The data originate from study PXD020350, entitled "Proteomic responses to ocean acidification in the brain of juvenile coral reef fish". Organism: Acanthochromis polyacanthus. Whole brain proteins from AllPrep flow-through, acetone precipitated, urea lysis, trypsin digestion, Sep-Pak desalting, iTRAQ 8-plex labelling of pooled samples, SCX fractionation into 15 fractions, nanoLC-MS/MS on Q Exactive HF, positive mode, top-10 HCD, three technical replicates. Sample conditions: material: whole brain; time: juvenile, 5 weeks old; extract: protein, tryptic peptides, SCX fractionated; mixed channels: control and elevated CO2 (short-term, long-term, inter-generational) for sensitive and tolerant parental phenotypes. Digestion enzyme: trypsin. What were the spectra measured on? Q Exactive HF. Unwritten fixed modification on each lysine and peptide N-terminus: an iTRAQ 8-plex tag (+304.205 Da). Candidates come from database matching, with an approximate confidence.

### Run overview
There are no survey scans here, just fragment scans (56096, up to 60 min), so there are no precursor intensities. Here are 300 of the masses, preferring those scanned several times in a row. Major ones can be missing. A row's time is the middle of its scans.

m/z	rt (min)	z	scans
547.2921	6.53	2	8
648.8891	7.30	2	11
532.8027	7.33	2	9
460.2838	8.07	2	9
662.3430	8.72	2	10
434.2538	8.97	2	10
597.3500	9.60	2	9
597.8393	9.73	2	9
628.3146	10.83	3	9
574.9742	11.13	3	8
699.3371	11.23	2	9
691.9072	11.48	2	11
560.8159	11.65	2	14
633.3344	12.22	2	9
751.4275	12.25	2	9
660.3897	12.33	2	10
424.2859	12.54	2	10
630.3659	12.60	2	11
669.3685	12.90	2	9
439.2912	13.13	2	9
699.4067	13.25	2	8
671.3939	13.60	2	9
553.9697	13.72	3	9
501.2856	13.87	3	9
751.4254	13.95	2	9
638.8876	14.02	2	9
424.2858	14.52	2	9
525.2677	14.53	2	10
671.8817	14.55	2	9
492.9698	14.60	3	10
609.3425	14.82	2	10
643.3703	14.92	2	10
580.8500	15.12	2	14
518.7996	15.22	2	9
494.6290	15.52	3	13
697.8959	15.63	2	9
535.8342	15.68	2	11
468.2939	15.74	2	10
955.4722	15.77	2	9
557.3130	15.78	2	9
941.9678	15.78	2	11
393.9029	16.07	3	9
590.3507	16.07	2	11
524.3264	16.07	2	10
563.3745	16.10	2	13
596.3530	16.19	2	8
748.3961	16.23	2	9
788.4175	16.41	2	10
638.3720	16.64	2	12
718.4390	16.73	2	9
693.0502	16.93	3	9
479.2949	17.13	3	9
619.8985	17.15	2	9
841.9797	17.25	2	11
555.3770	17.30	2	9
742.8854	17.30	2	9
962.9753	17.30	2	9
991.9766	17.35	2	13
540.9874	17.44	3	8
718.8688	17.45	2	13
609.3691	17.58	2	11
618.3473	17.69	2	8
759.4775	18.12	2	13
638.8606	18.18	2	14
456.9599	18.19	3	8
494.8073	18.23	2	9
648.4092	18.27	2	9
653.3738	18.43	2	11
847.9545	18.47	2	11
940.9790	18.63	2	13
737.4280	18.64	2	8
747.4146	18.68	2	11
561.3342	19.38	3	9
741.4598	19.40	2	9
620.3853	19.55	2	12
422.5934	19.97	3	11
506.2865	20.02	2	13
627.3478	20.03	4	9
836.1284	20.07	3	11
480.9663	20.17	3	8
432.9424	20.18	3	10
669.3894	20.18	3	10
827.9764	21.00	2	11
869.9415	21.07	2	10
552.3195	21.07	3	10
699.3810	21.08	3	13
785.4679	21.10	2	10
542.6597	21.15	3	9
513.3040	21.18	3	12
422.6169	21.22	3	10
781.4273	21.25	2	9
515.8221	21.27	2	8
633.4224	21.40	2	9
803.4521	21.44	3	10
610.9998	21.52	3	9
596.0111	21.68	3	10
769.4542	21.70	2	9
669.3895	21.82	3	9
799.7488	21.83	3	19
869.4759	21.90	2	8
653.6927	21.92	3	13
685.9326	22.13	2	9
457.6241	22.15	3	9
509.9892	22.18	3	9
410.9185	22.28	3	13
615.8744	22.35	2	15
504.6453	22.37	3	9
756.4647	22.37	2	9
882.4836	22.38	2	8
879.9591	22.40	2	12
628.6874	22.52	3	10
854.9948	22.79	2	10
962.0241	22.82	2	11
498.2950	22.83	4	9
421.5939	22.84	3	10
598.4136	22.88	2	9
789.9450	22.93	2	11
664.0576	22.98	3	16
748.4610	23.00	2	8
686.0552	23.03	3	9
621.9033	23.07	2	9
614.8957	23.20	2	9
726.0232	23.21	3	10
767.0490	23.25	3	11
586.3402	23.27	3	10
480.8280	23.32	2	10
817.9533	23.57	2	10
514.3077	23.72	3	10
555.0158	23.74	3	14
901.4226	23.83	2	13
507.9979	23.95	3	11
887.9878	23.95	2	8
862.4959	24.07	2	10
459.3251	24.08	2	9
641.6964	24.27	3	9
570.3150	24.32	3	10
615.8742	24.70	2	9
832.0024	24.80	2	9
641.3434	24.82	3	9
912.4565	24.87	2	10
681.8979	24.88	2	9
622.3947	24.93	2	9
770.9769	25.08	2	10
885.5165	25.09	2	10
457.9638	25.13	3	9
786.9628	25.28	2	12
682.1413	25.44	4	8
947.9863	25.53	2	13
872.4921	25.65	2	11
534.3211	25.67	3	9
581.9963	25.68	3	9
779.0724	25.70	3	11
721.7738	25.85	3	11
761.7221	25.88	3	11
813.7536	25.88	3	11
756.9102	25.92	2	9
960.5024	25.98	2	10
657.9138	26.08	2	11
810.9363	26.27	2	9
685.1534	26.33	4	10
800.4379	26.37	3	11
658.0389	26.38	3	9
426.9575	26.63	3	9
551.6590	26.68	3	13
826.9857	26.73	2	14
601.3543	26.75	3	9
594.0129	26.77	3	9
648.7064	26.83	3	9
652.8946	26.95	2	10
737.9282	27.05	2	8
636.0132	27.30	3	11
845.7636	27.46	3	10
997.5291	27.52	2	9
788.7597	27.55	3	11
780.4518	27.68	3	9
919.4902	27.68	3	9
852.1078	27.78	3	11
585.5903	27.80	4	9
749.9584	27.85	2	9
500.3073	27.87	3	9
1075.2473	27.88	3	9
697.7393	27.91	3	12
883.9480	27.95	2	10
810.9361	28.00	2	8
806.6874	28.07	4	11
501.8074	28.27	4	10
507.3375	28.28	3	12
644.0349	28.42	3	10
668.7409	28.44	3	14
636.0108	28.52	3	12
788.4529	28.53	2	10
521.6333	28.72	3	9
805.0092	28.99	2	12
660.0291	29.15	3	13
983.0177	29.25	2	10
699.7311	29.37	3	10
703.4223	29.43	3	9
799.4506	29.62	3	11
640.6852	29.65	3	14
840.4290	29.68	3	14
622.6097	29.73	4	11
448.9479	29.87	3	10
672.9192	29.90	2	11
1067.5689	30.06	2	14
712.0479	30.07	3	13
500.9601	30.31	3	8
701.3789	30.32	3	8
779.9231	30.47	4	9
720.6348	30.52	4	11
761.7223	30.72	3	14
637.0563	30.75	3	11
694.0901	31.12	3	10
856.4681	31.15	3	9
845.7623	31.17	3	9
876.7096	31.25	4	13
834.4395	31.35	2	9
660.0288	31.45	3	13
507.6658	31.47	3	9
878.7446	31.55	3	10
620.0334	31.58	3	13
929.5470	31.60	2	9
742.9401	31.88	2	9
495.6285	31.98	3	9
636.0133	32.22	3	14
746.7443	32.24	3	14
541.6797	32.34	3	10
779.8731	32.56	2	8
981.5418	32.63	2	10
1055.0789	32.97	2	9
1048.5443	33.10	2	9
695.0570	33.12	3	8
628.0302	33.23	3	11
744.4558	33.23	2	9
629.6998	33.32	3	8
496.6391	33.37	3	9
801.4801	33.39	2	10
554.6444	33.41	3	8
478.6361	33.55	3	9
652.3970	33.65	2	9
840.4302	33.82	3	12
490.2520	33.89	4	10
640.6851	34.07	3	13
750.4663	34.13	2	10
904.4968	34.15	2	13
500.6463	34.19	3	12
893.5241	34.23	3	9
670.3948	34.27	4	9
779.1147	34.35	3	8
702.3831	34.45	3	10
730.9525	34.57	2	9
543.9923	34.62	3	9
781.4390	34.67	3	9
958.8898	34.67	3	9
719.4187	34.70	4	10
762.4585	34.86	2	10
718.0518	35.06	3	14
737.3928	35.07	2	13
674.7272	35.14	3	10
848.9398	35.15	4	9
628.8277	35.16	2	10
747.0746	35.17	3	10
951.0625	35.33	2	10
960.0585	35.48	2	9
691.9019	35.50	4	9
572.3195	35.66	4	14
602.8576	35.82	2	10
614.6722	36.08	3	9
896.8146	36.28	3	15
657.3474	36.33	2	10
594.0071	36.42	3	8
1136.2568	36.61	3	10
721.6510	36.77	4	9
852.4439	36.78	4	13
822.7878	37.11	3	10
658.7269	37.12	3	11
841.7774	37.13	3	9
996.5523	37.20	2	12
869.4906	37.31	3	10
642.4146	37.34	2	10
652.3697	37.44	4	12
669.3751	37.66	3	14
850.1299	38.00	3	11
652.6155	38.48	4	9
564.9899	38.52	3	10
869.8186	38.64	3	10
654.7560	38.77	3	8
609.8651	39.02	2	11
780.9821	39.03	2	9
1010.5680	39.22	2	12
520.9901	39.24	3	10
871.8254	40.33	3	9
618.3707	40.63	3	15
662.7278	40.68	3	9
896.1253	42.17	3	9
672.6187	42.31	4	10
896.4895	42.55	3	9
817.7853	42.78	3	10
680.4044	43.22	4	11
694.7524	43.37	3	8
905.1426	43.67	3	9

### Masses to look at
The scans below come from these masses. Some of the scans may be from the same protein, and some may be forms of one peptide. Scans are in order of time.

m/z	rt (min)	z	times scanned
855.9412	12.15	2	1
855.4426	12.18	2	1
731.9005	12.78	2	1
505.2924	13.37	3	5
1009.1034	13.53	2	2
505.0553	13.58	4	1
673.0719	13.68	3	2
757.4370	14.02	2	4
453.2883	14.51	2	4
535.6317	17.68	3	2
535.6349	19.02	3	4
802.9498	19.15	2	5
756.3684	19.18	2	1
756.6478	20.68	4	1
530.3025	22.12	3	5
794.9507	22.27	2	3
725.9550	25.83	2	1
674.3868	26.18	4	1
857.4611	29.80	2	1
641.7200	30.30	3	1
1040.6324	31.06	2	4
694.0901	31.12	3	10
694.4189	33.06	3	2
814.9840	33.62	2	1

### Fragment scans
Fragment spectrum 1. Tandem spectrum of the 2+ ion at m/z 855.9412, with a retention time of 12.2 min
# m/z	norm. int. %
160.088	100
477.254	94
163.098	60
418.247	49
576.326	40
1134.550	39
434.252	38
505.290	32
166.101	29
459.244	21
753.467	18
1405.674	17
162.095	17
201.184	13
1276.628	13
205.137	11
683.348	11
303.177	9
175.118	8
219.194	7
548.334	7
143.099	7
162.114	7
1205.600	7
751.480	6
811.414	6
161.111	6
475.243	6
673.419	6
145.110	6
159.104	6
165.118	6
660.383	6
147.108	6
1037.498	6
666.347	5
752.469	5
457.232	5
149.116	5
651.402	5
Explained peaks:
mz,ion
175.12,y_1 +R
303.18,y_2 +Q
683.35,y_6
811.41,y_7 +Q
1037.50,y_9 +PE
1134.55,y_10 +P
1205.60,y_11 +A
1276.63,y_12 +A
434.25,b_1 +E
505.29,b_2 +A
576.33,b_3 +A
548.33,a_3
First choice: EAAPPEQPGPEQR via the M+1 peak 99%
From: Ubiquitin-conjugating enzyme E2 E2-like (A0A3Q1G3A6)

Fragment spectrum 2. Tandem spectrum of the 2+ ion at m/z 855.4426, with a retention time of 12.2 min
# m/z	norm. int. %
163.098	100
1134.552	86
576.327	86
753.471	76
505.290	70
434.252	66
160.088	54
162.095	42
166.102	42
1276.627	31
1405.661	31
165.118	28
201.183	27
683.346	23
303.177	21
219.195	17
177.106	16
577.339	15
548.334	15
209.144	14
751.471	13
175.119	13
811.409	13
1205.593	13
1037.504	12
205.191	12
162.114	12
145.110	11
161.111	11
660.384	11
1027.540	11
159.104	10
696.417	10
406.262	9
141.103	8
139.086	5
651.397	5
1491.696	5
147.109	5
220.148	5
Explained peaks:
mz,ion
175.12,y_1 +R
303.18,y_2 +Q
683.35,y_6
811.41,y_7 +Q
1037.50,y_9 +PE
1134.55,y_10 +P
1205.59,y_11 +A
1276.63,y_12 +A
434.25,b_1 +E
505.29,b_2 +A
576.33,b_3 +A
1027.54,b_7
406.26,a_1
548.33,a_3
First choice: EAAPPEQPGPEQR 99%
From: Ubiquitin-conjugating enzyme E2 E2-like (A0A3Q1G3A6)

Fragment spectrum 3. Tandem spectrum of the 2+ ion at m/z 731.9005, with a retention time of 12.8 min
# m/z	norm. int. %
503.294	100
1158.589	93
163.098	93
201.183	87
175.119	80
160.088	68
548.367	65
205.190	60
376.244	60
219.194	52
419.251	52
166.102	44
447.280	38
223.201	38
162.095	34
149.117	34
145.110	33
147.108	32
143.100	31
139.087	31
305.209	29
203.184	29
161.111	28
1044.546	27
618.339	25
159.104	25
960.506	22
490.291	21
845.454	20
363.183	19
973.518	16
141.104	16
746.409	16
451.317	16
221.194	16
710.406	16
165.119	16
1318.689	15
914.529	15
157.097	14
Explained peaks:
mz,ion
175.12,y_1 +R
503.29,y_4 +SQL
845.45,y_7 +QVD
973.52,y_8 +Q
1044.55,y_9 +A
419.25,b_1 +N
490.29,b_2 +A
746.41,b_4 +QQ
960.51,b_6 +VD
First choice: NAQQVDSQLR 99%
From: protein kinase C (A0A3Q1G5B5)

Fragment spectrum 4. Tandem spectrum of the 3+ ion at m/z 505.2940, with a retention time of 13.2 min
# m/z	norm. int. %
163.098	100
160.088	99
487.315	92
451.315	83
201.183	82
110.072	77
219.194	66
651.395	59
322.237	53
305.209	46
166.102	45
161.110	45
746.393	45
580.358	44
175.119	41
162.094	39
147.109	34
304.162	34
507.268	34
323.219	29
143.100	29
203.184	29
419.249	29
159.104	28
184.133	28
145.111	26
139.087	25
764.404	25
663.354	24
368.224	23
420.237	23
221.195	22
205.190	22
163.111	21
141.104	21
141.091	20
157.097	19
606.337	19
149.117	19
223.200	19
Explained peaks:
mz,ion
451.32,y_1 +K
580.36,y_2 +E
651.40,y_3 +A
420.24,b_1 +D
507.27,b_2 +S
606.34,b_3 +V
663.35,b_4 +G
764.40,b_5 +T
746.39,b_5-H2O
305.21,whole tag
First choice: DSVGTVAEK 99%
From: Beta-synuclein (A0A3Q1EPJ9)

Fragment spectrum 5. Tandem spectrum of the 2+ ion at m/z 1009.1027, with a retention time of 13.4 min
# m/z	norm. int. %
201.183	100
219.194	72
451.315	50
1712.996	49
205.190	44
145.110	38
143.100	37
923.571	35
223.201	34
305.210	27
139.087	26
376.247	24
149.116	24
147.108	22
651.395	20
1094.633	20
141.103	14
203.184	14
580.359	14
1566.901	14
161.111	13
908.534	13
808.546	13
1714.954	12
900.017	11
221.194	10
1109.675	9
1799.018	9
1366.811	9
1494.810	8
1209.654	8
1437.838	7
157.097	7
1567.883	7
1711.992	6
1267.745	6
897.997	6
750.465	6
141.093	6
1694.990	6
Relative to scan 4, this peptide measures about 503.33 Da heavier. Shared peaks include scan 4's y_1, y_2 and y_3. Shifted by that mass: that scan's b_1 to 923.57 (b_3 here), b_3 to 1109.68 (b_5 here), b_5 to 1267.75 (b_7 here).
Explained peaks:
mz,ion
451.32,y_1 +K
580.36,y_2 +E
651.40,y_3 +A
750.47,y_4 +V
908.53,y_6 +GT
1094.63,y_8 +SV
1209.65,y_9 +D
376.25,b_1 +A
808.55,b_2 +K
923.57,b_3 +D
1109.68,b_5 +SV
1267.75,b_7 +GT
1366.81,b_8 +V
1437.84,b_9 +A
1566.90,b_10 +E
305.21,whole tag
First choice: AKDSVGTVAEK 99%
From: Beta-synuclein (A0A3Q1EPJ9)

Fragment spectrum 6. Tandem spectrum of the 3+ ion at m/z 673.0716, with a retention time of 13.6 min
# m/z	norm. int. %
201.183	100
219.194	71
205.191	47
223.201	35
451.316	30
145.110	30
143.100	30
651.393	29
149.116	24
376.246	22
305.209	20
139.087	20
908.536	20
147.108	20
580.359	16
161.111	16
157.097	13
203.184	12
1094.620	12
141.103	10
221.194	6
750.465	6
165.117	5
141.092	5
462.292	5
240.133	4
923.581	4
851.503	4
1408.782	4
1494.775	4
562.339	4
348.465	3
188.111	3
Same neutral mass as scan 5, in a different charge state and at about the same time. Recurring here: scan 5's b_1, b_3, y_1, y_2, y_3, y_4, y_6 and y_8.
Explained peaks:
mz,ion
451.32,y_1 +K
580.36,y_2 +E
651.39,y_3 +A
750.47,y_4 +V
851.50,y_5 +T
908.54,y_6 +G
1094.62,y_8 +SV
376.25,b_1 +A
923.58,b_3 +KD
462.29,b_3++
305.21,whole tag
First choice: AKDSVGTVAEK 99%
From: Beta-synuclein (A0A3Q1EPJ9)

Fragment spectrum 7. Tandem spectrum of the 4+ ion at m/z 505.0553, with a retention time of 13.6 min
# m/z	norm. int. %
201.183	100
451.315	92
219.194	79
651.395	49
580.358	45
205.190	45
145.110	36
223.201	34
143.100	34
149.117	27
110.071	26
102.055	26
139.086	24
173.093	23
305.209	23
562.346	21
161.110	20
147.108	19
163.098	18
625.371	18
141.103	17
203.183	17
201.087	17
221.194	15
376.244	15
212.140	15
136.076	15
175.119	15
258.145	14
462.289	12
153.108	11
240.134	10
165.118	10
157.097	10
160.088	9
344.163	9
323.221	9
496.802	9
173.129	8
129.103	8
The same neutral mass as scan 6, at another charge and at about the same time. Shared peaks include that scan's b_1, b_3++, y_1, y_2 and y_3.
Explained peaks:
mz,ion
451.32,y_1 +K
580.36,y_2 +E
651.40,y_3 +A
376.24,b_1 +A
462.29,b_3++ +KD
562.35,y_2-H2O
496.80,b_4-H2O++
625.37,b_7-H2O++
240.13,internal-VGT-H2O
258.15,internal-VGT
102.06,E immonium
305.21,whole tag
First choice: AKDSVGTVAEK 99%
From: Beta-synuclein (A0A3Q1EPJ9)

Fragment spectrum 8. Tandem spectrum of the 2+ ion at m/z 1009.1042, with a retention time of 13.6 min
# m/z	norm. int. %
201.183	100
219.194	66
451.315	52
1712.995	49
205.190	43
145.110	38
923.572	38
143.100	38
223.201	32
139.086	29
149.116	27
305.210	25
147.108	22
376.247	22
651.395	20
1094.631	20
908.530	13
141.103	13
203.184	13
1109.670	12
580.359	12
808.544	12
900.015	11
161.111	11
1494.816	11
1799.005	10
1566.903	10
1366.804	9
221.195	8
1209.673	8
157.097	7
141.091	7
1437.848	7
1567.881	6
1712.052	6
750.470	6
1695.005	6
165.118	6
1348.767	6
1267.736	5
Same neutral mass as scan 6, at another charge and at about the same time. Recurring here: scan 6's b_1, b_3, y_1, y_2, y_3, y_4, y_6 and y_8.
Explained peaks:
mz,ion
451.32,y_1 +K
580.36,y_2 +E
651.40,y_3 +A
750.47,y_4 +V
908.53,y_6 +GT
1094.63,y_8 +SV
376.25,b_1 +A
808.54,b_2 +K
923.57,b_3 +D
1109.67,b_5 +SV
1267.74,b_7 +GT
1366.80,b_8 +V
1437.85,b_9 +A
1566.90,b_10 +E
305.21,whole tag
First choice: AKDSVGTVAEK 99%
From: Beta-synuclein (A0A3Q1EPJ9)

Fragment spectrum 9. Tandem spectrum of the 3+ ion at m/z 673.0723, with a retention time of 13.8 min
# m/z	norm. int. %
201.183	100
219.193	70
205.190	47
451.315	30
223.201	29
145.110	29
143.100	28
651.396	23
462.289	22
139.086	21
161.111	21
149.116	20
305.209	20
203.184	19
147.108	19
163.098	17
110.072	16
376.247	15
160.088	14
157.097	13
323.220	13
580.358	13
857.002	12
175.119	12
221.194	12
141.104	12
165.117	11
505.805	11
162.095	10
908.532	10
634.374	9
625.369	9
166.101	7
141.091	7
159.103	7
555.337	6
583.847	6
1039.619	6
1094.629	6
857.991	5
Same neutral mass as scan 8, in a different charge state and at about the same time. Shared peaks include that scan's b_1, y_1, y_2, y_3, y_6 and y_8.
Explained peaks:
mz,ion
451.32,y_1 +K
580.36,y_2 +E
651.40,y_3 +A
908.53,y_6 +GTV
1094.63,y_8 +SV
376.25,b_1 +A
462.29,b_3++ +KD
505.81,b_4++ +S
555.34,b_5++ +V
583.85,b_6++ +G
634.37,b_7++ +T
625.37,b_7-H2O++
305.21,whole tag
First choice: AKDSVGTVAEK 99%
From: Beta-synuclein (A0A3Q1EPJ9)

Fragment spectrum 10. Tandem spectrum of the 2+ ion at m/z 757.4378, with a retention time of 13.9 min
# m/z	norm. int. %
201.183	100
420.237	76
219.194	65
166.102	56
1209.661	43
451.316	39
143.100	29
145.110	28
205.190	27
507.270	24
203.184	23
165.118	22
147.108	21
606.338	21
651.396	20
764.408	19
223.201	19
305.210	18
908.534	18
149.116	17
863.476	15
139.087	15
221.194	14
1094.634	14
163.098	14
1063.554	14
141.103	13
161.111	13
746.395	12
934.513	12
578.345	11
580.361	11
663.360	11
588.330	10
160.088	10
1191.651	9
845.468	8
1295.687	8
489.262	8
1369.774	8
The same neutral mass as scan 4, in a different charge state. Shared peaks include scan 4's b_1, b_2, b_3, b_4, b_5, y_1, y_2 and y_3.
Explained peaks:
mz,ion
451.32,y_1 +K
580.36,y_2 +E
651.40,y_3 +A
908.53,y_6 +GTV
1094.63,y_8 +SV
420.24,b_1 +D
507.27,b_2 +S
606.34,b_3 +V
663.36,b_4 +G
764.41,b_5 +T
863.48,b_6 +V
934.51,b_7 +A
1063.55,b_8 +E
489.26,b_2-H2O
588.33,b_3-H2O
746.40,b_5-H2O
845.47,b_6-H2O
578.35,a_3
305.21,whole tag
First choice: DSVGTVAEK 99%
From: Beta-synuclein (A0A3Q1EPJ9)

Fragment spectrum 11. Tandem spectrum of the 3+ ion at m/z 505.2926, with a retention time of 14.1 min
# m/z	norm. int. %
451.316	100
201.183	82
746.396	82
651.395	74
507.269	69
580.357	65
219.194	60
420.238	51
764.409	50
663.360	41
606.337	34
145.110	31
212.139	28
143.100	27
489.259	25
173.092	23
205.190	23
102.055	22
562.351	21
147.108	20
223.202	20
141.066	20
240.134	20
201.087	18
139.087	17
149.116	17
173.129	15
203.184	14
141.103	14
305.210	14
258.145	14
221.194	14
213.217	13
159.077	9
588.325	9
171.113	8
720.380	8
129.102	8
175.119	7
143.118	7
The same precursor as scan 4. Shared peaks include scan 4's b_1, b_2, b_3, b_4, b_5, y_1, y_2 and y_3.
Explained peaks:
mz,ion
451.32,y_1 +K
580.36,y_2 +E
651.40,y_3 +A
420.24,b_1 +D
507.27,b_2 +S
606.34,b_3 +V
663.36,b_4 +G
764.41,b_5 +T
562.35,y_2-H2O
489.26,b_2-H2O
588.33,b_3-H2O
746.40,b_5-H2O
141.07,internal-GT-H2O
143.12,internal-VA-CO
159.08,internal-GT
171.11,internal-VA
173.09,internal-AE-CO
201.09,internal-AE
240.13,internal-VGT-H2O
258.15,internal-VGT
102.06,E immonium
305.21,whole tag
First choice: DSVGTVAEK 99%
From: Beta-synuclein (A0A3Q1EPJ9)

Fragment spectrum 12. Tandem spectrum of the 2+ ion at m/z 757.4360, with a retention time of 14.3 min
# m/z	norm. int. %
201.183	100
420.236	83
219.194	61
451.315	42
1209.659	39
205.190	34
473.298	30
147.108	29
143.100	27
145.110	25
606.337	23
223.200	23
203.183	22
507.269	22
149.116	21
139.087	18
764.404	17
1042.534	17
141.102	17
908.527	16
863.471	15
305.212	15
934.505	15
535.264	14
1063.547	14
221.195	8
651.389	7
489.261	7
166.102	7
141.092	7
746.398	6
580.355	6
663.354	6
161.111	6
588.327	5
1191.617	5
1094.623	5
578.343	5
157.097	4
Same neutral mass as scan 11, at another charge and at about the same time. Recurring here: scan 11's b_1, b_2, b_3, b_4, b_5, y_1, y_2 and y_3.
Explained peaks:
mz,ion
451.32,y_1 +K
580.36,y_2 +E
651.39,y_3 +A
908.53,y_6 +GTV
1094.62,y_8 +SV
420.24,b_1 +D
507.27,b_2 +S
606.34,b_3 +V
663.35,b_4 +G
764.40,b_5 +T
863.47,b_6 +V
934.51,b_7 +A
1063.55,b_8 +E
489.26,b_2-H2O
588.33,b_3-H2O
746.40,b_5-H2O
578.34,a_3
305.21,whole tag
First choice: DSVGTVAEK 99%
From: Beta-synuclein (A0A3Q1EPJ9)

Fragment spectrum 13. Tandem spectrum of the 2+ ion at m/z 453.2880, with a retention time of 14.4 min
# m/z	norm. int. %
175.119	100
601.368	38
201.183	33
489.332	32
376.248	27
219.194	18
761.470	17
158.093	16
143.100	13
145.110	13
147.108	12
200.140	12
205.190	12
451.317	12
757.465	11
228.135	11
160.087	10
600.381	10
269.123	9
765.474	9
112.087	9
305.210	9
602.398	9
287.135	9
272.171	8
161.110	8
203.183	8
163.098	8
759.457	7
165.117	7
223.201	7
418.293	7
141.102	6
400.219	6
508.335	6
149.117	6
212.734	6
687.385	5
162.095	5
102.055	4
Explained peaks: -
First choice: no confident match

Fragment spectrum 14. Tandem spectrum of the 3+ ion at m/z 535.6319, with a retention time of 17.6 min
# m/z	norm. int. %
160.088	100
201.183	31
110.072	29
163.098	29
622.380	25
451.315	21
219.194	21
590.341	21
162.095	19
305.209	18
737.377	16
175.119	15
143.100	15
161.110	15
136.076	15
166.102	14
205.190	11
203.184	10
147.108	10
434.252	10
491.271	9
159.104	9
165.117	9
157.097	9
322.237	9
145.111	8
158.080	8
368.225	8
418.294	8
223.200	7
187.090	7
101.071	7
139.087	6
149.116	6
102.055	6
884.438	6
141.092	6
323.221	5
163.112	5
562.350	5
Explained peaks:
mz,ion
451.32,y_1 +K
622.38,y_3 +GN
434.25,b_1 +E
491.27,b_2 +G
590.34,b_3 +V
737.38,b_4 +M(+15.99)
884.44,b_5 +F
562.35,a_3
102.06,E immonium
305.21,whole tag
First choice: EGVM(+15.99)FVGNK 85% / something unlisted 15%
From: Beta-synuclein (A0A3Q1EPJ9)

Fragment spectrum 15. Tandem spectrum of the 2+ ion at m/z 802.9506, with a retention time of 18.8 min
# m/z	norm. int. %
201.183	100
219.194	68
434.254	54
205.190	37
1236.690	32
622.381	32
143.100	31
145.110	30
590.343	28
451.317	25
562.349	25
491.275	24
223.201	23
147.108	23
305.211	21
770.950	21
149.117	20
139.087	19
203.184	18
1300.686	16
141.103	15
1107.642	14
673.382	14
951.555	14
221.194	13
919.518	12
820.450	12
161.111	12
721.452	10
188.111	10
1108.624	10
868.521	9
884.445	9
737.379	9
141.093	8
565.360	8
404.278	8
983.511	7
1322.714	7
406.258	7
The same neutral mass as scan 14, in a different charge state. Recurring here: that scan's b_1, b_2, b_3, b_4, b_5, y_1 and y_3.
Explained peaks:
mz,ion
451.32,y_1 +K
565.36,y_2 +N
622.38,y_3 +G
721.45,y_4 +V
868.52,y_5 +F
434.25,b_1 +E
491.28,b_2 +G
590.34,b_3 +V
737.38,b_4 +M(+15.99)
884.45,b_5 +F
983.51,b_6 +V
951.56,y_6-CH4SO
1107.64,y_8-CH4SO
673.38,b_4-CH4SO
820.45,b_5-CH4SO
919.52,b_6-CH4SO
406.26,a_1
562.35,a_3
770.95,parent-CH4SO++
305.21,whole tag
First choice: EGVM(+15.99)FVGNK 99%
From: Beta-synuclein (A0A3Q1EPJ9)

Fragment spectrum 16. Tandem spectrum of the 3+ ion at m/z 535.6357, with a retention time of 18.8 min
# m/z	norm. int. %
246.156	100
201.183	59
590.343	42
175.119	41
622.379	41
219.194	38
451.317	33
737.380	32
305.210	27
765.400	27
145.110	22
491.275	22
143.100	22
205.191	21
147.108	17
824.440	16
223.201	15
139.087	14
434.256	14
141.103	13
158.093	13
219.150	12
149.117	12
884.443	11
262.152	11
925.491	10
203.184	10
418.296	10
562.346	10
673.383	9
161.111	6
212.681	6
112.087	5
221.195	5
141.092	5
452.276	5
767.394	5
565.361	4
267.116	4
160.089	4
The same neutral mass as scan 15, at another charge and at about the same time. The peaks in common include scan 15's b_1, b_2, b_3, b_4, b_5, y_1, y_2 and y_3.
Explained peaks:
mz,ion
451.32,y_1 +K
565.36,y_2 +N
622.38,y_3 +G
434.26,b_1 +E
491.28,b_2 +G
590.34,b_3 +V
737.38,b_4 +M(+15.99)
884.44,b_5 +F
673.38,b_4-CH4SO
562.35,a_3
305.21,whole tag
First choice: EGVM(+15.99)FVGNK 98%
From: Beta-synuclein (A0A3Q1EPJ9)

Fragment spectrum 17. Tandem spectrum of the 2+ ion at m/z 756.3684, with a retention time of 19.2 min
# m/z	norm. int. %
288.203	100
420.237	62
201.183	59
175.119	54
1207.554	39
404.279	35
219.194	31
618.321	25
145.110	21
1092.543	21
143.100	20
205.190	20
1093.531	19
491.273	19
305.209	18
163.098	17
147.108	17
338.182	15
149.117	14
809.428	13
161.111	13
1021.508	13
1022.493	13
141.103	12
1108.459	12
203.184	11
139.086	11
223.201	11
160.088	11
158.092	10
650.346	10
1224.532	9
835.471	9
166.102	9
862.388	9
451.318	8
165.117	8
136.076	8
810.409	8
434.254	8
Explained peaks:
mz,ion
175.12,y_1 +R
288.20,y_2 +L
618.32,y_6
862.39,y_8 +ED
1108.46,y_10 +MD
404.28,b_1 +V
650.35,b_3 +MD
1224.53,b_9
158.09,y_1-NH3
First choice: VMDEDGTGDLR 99%
From: Contactin 1b (A0A3Q1F225)

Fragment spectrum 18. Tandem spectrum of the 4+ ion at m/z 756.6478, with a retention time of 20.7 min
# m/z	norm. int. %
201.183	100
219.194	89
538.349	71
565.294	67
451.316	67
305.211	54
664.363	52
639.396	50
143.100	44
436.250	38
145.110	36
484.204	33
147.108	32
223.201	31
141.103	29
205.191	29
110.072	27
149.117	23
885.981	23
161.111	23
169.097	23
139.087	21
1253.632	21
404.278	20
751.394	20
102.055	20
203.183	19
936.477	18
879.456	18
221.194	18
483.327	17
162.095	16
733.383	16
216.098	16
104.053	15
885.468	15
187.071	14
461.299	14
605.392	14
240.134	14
Explained peaks:
mz,ion
451.32,y_1 +K
538.35,y_2 +S
639.40,y_3 +T
885.47,y_5 +DM
1253.63,y_9
436.25,b_1 +M
565.29,b_2 +E
664.36,b_3 +V
751.39,b_4 +S
879.46,b_5 +Q
936.48,b_6 +G
885.98,b_11++
733.38,b_4-H2O
240.13,internal-PAA
484.20,internal-PAAED
102.06,E immonium
104.05,M immonium
305.21,whole tag
First choice: MEVSQGESSVKPAAEDMTSK 99%
From: type I protein arginine methyltransferase (A0A3Q1FRS1)

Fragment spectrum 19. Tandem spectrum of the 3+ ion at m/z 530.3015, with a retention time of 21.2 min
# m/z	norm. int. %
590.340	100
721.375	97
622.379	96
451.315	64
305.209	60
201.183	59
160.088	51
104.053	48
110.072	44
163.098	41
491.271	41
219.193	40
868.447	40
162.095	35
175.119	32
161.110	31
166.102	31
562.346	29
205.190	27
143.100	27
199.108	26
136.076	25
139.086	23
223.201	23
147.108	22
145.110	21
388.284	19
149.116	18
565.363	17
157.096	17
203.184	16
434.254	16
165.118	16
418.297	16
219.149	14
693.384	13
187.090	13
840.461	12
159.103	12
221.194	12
Compared with scan 14, the neutral mass is about 15.99 Da lighter. Shared peaks include scan 14's b_1, b_2, b_3, y_1 and y_3. Moved by the same mass: scan 14's b_4 to 721.38, b_5 to 868.45.
Explained peaks:
mz,ion
451.32,y_1 +K
565.36,y_2 +N
622.38,y_3 +G
434.25,b_1 +E
491.27,b_2 +G
590.34,b_3 +V
721.38,b_4 +M
868.45,b_5 +F
562.35,a_3
693.38,a_4
157.10,internal-GV
104.05,M immonium
305.21,whole tag
First choice: EGVMFVGNK 99%
From: Beta-synuclein (A0A3Q1EPJ9)

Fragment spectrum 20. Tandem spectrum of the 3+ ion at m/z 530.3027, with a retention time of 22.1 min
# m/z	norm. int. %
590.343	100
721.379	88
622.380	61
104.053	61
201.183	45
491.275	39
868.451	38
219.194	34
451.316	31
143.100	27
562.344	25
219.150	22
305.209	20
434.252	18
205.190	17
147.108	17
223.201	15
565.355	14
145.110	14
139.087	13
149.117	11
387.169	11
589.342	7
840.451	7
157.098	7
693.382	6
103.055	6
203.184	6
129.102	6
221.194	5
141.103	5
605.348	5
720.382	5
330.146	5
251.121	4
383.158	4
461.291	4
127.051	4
The same precursor as scan 19. Shared peaks include scan 19's b_1, b_2, b_3, b_4, b_5, y_1, y_2 and y_3.
Explained peaks:
mz,ion
451.32,y_1 +K
565.36,y_2 +N
622.38,y_3 +G
434.25,b_1 +E
491.28,b_2 +G
590.34,b_3 +V
721.38,b_4 +M
868.45,b_5 +F
605.35,y_3-NH3
562.34,a_3
840.45,a_5
129.10,internal-GV-CO
157.10,internal-GV
104.05,M immonium
305.21,whole tag
First choice: EGVMFVGNK 99%
From: Beta-synuclein (A0A3Q1EPJ9)

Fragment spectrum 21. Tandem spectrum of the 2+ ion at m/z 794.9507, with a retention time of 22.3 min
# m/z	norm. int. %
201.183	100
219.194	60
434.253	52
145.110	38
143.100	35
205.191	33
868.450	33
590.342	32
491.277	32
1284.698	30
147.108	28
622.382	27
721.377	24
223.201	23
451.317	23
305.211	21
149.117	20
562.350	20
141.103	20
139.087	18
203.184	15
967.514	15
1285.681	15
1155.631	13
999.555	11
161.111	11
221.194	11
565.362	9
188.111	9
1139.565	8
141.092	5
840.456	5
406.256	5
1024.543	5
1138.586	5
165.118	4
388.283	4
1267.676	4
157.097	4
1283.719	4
The same neutral mass as scan 20, at another charge and at about the same time. Recurring here: that scan's b_1, b_2, b_3, b_4, b_5, y_1, y_2 and y_3.
Explained peaks:
mz,ion
451.32,y_1 +K
565.36,y_2 +N
622.38,y_3 +G
999.56,y_6 +MFV
1155.63,y_8 +GV
434.25,b_1 +E
491.28,b_2 +G
590.34,b_3 +V
721.38,b_4 +M
868.45,b_5 +F
967.51,b_6 +V
1024.54,b_7 +G
1138.59,b_8 +N
406.26,a_1
562.35,a_3
840.46,a_5
305.21,whole tag
First choice: EGVMFVGNK 99%
From: Beta-synuclein (A0A3Q1EPJ9)

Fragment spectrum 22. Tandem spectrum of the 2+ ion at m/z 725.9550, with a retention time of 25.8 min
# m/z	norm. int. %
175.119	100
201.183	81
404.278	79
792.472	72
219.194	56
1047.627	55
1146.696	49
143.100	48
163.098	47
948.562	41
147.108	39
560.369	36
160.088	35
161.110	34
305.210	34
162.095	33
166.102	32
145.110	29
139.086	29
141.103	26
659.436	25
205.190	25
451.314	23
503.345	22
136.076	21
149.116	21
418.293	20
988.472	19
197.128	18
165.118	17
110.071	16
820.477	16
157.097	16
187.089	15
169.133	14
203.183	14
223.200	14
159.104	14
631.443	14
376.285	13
Explained peaks:
mz,ion
175.12,y_1 +R
792.47,y_8
948.56,y_10 +GV
1047.63,y_11 +V
404.28,b_1 +V
503.35,b_2 +V
560.37,b_3 +G
659.44,b_4 +V
376.29,a_1
631.44,a_4
305.21,whole tag
First choice: VVGVPGPPGVIR 90%
From: Contactin 1b (A0A3Q1F225)

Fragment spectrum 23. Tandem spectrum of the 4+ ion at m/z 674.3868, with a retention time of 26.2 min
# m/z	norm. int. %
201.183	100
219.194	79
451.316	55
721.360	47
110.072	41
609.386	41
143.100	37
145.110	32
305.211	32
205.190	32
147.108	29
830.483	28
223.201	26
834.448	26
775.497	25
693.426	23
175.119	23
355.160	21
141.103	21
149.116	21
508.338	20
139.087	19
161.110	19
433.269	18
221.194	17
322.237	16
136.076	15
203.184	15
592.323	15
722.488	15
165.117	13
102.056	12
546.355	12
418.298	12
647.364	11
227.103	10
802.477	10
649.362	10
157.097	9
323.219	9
Explained peaks:
mz,ion
451.32,y_1 +K
775.50,y_4 +PNI
592.32,b_3 +TGE
721.36,b_4 +E
834.45,b_5 +I
102.06,E immonium
305.21,whole tag
First choice: TGEEIFGTISM(+15.99)KPNIK via the M+1 peak 80% / something unlisted 20%
From: type I protein arginine methyltransferase (A0A3Q1FRS1), if the peptide is right

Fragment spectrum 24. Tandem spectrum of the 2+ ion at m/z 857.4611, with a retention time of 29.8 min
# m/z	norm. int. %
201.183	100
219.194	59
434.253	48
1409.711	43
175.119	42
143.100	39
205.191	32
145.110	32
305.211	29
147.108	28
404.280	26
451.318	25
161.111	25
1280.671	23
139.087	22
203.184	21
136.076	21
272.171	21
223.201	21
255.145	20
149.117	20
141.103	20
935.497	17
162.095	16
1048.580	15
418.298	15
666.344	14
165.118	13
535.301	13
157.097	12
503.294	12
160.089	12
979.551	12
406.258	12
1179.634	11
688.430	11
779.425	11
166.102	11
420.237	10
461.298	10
Explained peaks:
mz,ion
175.12,y_1 +R
272.17,y_2 +P
935.50,y_8
1048.58,y_9 +L
1179.63,y_10 +M
1280.67,y_11 +T
434.25,b_1 +E
535.30,b_2 +T
666.34,b_3 +M
779.43,b_4 +L
255.15,y_2-NH3
406.26,a_1
305.21,whole tag
First choice: ETMLTFSNTLPR 99%
From: Phospholipid phosphatase related 3b (A0A3Q1EBG3)

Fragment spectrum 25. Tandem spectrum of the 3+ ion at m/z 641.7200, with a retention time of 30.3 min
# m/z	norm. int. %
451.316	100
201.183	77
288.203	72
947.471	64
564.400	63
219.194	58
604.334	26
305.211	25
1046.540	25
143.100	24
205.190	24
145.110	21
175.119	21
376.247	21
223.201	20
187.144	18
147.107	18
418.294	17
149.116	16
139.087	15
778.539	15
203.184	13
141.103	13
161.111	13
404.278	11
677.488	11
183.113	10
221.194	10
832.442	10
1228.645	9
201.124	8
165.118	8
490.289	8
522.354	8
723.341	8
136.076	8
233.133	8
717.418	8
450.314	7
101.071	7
Explained peaks:
mz,ion
451.32,y_1 +K
564.40,y_2 +I
677.49,y_3 +I
778.54,y_4 +T
376.25,b_1 +A
490.29,b_2 +N
604.33,b_3 +N
717.42,b_4 +L
832.44,b_5 +D
947.47,b_6 +D
1046.54,b_7 +V
1228.65,b_9-H2O
305.21,whole tag
First choice: ANNLDDVVTIIK 90%
From: type I protein arginine methyltransferase (A0A3Q1FRS1)

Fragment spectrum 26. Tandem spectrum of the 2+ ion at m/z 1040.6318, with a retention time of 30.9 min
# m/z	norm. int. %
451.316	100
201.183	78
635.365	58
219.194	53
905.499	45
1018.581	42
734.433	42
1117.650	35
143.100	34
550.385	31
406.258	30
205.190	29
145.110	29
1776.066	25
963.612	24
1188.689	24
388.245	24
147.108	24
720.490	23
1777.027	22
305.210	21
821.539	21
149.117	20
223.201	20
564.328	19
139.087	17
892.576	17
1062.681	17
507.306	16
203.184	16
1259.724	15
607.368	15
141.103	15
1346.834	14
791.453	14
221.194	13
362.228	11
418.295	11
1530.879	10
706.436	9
Explained peaks:
mz,ion
451.32,y_1 +K
550.39,y_2 +V
720.49,y_4 +GL
821.54,y_5 +T
892.58,y_6 +A
963.61,y_7 +A
1062.68,y_8 +V
1346.83,y_11 +GNI
406.26,b_1 +T
507.31,b_2 +T
564.33,b_3 +G
635.37,b_4 +A
734.43,b_5 +V
791.45,b_6 +G
905.50,b_7 +N
1018.58,b_8 +I
1117.65,b_9 +V
1188.69,b_10 +A
1259.72,b_11 +A
1530.88,b_14 +TGL
607.37,a_4
706.44,a_5
305.21,whole tag
First choice: TTGAVGNIVAATGLVK 99%
From: Beta-synuclein (A0A3Q1EPJ9)

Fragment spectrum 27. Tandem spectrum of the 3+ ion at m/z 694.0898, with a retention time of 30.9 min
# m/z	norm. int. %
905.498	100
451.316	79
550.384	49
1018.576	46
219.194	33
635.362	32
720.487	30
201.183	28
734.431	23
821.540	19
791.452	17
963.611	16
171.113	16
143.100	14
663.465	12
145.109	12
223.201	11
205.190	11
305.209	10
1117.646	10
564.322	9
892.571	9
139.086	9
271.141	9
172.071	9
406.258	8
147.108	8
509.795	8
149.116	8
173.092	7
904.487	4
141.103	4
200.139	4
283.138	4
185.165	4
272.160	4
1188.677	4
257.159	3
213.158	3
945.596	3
Same neutral mass as scan 26, in a different charge state and at about the same time. The peaks in common include scan 26's b_9, b_10, y_1, y_2, y_4, y_5, y_6 and y_7.
Explained peaks:
mz,ion
451.32,y_1 +K
550.38,y_2 +V
663.47,y_3 +L
720.49,y_4 +G
821.54,y_5 +T
892.57,y_6 +A
963.61,y_7 +A
406.26,b_1 +T
564.32,b_3 +TG
635.36,b_4 +A
734.43,b_5 +V
791.45,b_6 +G
905.50,b_7 +N
1018.58,b_8 +I
1117.65,b_9 +V
1188.68,b_10 +A
945.60,y_7-H2O
171.11,internal-AV
172.07,internal-GN
173.09,internal-AT
185.17,internal-IV-CO
213.16,internal-IV
271.14,internal-VGN
272.16,internal-TGL
305.21,whole tag
First choice: TTGAVGNIVAATGLVK 99%
From: Beta-synuclein (A0A3Q1EPJ9)

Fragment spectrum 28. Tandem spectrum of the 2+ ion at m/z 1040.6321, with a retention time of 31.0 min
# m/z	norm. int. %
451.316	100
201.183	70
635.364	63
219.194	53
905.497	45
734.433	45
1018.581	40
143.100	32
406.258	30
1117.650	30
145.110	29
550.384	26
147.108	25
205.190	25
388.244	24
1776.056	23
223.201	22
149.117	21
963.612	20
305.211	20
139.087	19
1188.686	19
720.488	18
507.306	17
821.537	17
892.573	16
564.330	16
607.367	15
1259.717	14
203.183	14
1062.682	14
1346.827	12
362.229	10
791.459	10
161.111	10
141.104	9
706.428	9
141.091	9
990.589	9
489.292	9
The same precursor as scan 26 and at about the same time. Shared peaks include scan 26's y_1, y_2, y_4, y_5, y_6, y_7, y_8 and y_11.
Explained peaks:
mz,ion
451.32,y_1 +K
550.38,y_2 +V
720.49,y_4 +GL
821.54,y_5 +T
892.57,y_6 +A
963.61,y_7 +A
1062.68,y_8 +V
1346.83,y_11 +GNI
406.26,b_1 +T
507.31,b_2 +T
564.33,b_3 +G
635.36,b_4 +A
734.43,b_5 +V
791.46,b_6 +G
905.50,b_7 +N
1018.58,b_8 +I
1117.65,b_9 +V
1188.69,b_10 +A
1259.72,b_11 +A
489.29,b_2-H2O
607.37,a_4
990.59,a_8
305.21,whole tag
First choice: TTGAVGNIVAATGLVK 99%
From: Beta-synuclein (A0A3Q1EPJ9)

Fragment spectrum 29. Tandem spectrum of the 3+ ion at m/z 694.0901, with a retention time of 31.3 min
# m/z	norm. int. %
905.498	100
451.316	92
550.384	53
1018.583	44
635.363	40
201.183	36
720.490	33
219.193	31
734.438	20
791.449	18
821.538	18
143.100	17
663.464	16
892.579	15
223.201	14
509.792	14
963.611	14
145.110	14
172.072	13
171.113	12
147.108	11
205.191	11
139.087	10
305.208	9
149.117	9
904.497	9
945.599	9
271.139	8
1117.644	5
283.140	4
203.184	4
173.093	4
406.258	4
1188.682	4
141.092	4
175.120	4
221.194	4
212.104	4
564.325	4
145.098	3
The same neutral mass as scan 26, in a different charge state and at about the same time. The peaks in common include scan 26's b_9, b_10, y_1, y_2, y_4, y_5, y_6 and y_7.
Explained peaks:
mz,ion
451.32,y_1 +K
550.38,y_2 +V
663.46,y_3 +L
720.49,y_4 +G
821.54,y_5 +T
892.58,y_6 +A
963.61,y_7 +A
406.26,b_1 +T
564.33,b_3 +TG
635.36,b_4 +A
734.44,b_5 +V
791.45,b_6 +G
905.50,b_7 +N
1018.58,b_8 +I
1117.64,b_9 +V
1188.68,b_10 +A
945.60,y_7-H2O
171.11,internal-AV
172.07,internal-GN
173.09,internal-AT
271.14,internal-VGN
First choice: TTGAVGNIVAATGLVK 99%
From: Beta-synuclein (A0A3Q1EPJ9)

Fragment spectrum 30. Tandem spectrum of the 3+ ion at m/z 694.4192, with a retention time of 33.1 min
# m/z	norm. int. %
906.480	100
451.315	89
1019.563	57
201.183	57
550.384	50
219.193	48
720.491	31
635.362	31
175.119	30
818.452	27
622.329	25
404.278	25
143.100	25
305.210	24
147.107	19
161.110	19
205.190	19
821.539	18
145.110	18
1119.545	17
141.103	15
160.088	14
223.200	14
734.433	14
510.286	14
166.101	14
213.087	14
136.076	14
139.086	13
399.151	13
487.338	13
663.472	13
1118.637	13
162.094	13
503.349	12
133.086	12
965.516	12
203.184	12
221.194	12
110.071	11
Relative to scan 28, this peptide measures about 0.99 Da heavier. Shared peaks include that scan's b_4, b_5, y_1, y_2, y_4 and y_5. Moved by the same mass: that scan's b_7 to 906.48, b_8 to 1019.56, b_9 to 1118.64.
Explained peaks:
mz,ion
451.32,y_1 +K
550.38,y_2 +V
663.47,y_3 +L
720.49,y_4 +G
821.54,y_5 +T
635.36,b_4
734.43,b_5 +V
906.48,b_7 +GN(+0.98)
1019.56,b_8 +I
1118.64,b_9 +V
305.21,whole tag
First choice: TTGAVGN(+0.98)IVAATGLVK 98%
From: Beta-synuclein (A0A3Q1EPJ9)

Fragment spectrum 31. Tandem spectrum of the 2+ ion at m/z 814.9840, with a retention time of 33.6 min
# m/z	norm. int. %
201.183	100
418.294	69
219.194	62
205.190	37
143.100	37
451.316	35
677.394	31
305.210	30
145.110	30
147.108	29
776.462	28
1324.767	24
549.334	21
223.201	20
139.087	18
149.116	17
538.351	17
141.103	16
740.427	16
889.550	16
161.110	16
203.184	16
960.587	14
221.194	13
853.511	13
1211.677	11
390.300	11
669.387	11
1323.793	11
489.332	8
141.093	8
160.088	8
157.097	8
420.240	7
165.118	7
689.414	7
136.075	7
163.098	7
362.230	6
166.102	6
Explained peaks:
mz,ion
451.32,y_1 +K
538.35,y_2 +S
669.39,y_3 +M
740.43,y_4 +A
853.51,y_5 +I
1211.68,y_8 +MQV
418.29,b_1 +L
549.33,b_2 +M
677.39,b_3 +Q
776.46,b_4 +V
889.55,b_5 +I
960.59,b_6 +A
390.30,a_1
305.21,whole tag
First choice: LMQVIAMSK 90% / IMQVIAMSK 10%
The sequence fits with Ile and with Leu.
From: Phospholipid phosphatase related 3b (A0A3Q1EBG3)

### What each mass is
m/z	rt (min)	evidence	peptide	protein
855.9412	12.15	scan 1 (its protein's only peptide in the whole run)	EAAPPEQPGPEQR via the M+1 peak	Ubiquitin-conjugating enzyme E2 E2-like (A0A3Q1G3A6) (rests on one peptide)
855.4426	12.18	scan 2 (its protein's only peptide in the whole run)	EAAPPEQPGPEQR	Ubiquitin-conjugating enzyme E2 E2-like (A0A3Q1G3A6) (rests on one peptide)
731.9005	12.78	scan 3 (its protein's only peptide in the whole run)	NAQQVDSQLR	protein kinase C (A0A3Q1G5B5) (rests on one peptide)
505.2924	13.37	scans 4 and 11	DSVGTVAEK	Beta-synuclein (A0A3Q1EPJ9)
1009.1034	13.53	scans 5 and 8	AKDSVGTVAEK	Beta-synuclein (A0A3Q1EPJ9)
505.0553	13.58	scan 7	AKDSVGTVAEK	Beta-synuclein (A0A3Q1EPJ9)
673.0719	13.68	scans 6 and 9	AKDSVGTVAEK	Beta-synuclein (A0A3Q1EPJ9)
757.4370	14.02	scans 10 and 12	DSVGTVAEK	Beta-synuclein (A0A3Q1EPJ9)
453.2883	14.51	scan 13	unassigned	-
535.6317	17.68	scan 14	EGVM(+15.99)FVGNK	Beta-synuclein (A0A3Q1EPJ9)
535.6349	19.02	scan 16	EGVM(+15.99)FVGNK	Beta-synuclein (A0A3Q1EPJ9)
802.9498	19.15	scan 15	EGVM(+15.99)FVGNK	Beta-synuclein (A0A3Q1EPJ9)
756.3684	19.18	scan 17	VMDEDGTGDLR	Contactin 1b (A0A3Q1F225)
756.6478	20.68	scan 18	MEVSQGESSVKPAAEDMTSK	type I protein arginine methyltransferase (A0A3Q1FRS1)
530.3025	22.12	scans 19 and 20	EGVMFVGNK	Beta-synuclein (A0A3Q1EPJ9)
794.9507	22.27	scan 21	EGVMFVGNK	Beta-synuclein (A0A3Q1EPJ9)
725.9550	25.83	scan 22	VVGVPGPPGVIR	Contactin 1b (A0A3Q1F225)
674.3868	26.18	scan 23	TGEEIFGTISM(+15.99)KPNIK via the M+1 peak (uncertain)	type I protein arginine methyltransferase (A0A3Q1FRS1), if the peptide is right
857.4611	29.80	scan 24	ETMLTFSNTLPR	Phospholipid phosphatase related 3b (A0A3Q1EBG3)
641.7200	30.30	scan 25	ANNLDDVVTIIK	type I protein arginine methyltransferase (A0A3Q1FRS1)
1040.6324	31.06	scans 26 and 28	TTGAVGNIVAATGLVK	Beta-synuclein (A0A3Q1EPJ9)
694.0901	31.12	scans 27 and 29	TTGAVGNIVAATGLVK	Beta-synuclein (A0A3Q1EPJ9)
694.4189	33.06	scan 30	TTGAVGN(+0.98)IVAATGLVK	Beta-synuclein (A0A3Q1EPJ9)
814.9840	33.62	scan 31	LMQVIAMSK	Phospholipid phosphatase related 3b (A0A3Q1EBG3)

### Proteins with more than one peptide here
- Scans 4, 5, 6, 7, 8, 9, 10, 11, 12, 14, 15, 16, 19, 20, 21, 26, 27, 28, 29 and 30: 4 peptides of Beta-synuclein (A0A3Q1EPJ9). These scans cover residues 77-112 of its 159 residues.
- Scans 17 and 22: 2 peptides of Contactin 1b (A0A3Q1F225). These scans cover residues 562-572 and 603-614 of its 1042 residues.
- Scans 18 and 25: 2 peptides of type I protein arginine methyltransferase (A0A3Q1FRS1). These scans cover residues 8-27 and 109-120 of its 376 residues. Scan 23 may belong here too.
- Scans 24 and 31: 2 peptides of Phospholipid phosphatase related 3b (A0A3Q1EBG3). These scans cover residues 344-355 and 525-533 of its 704 residues.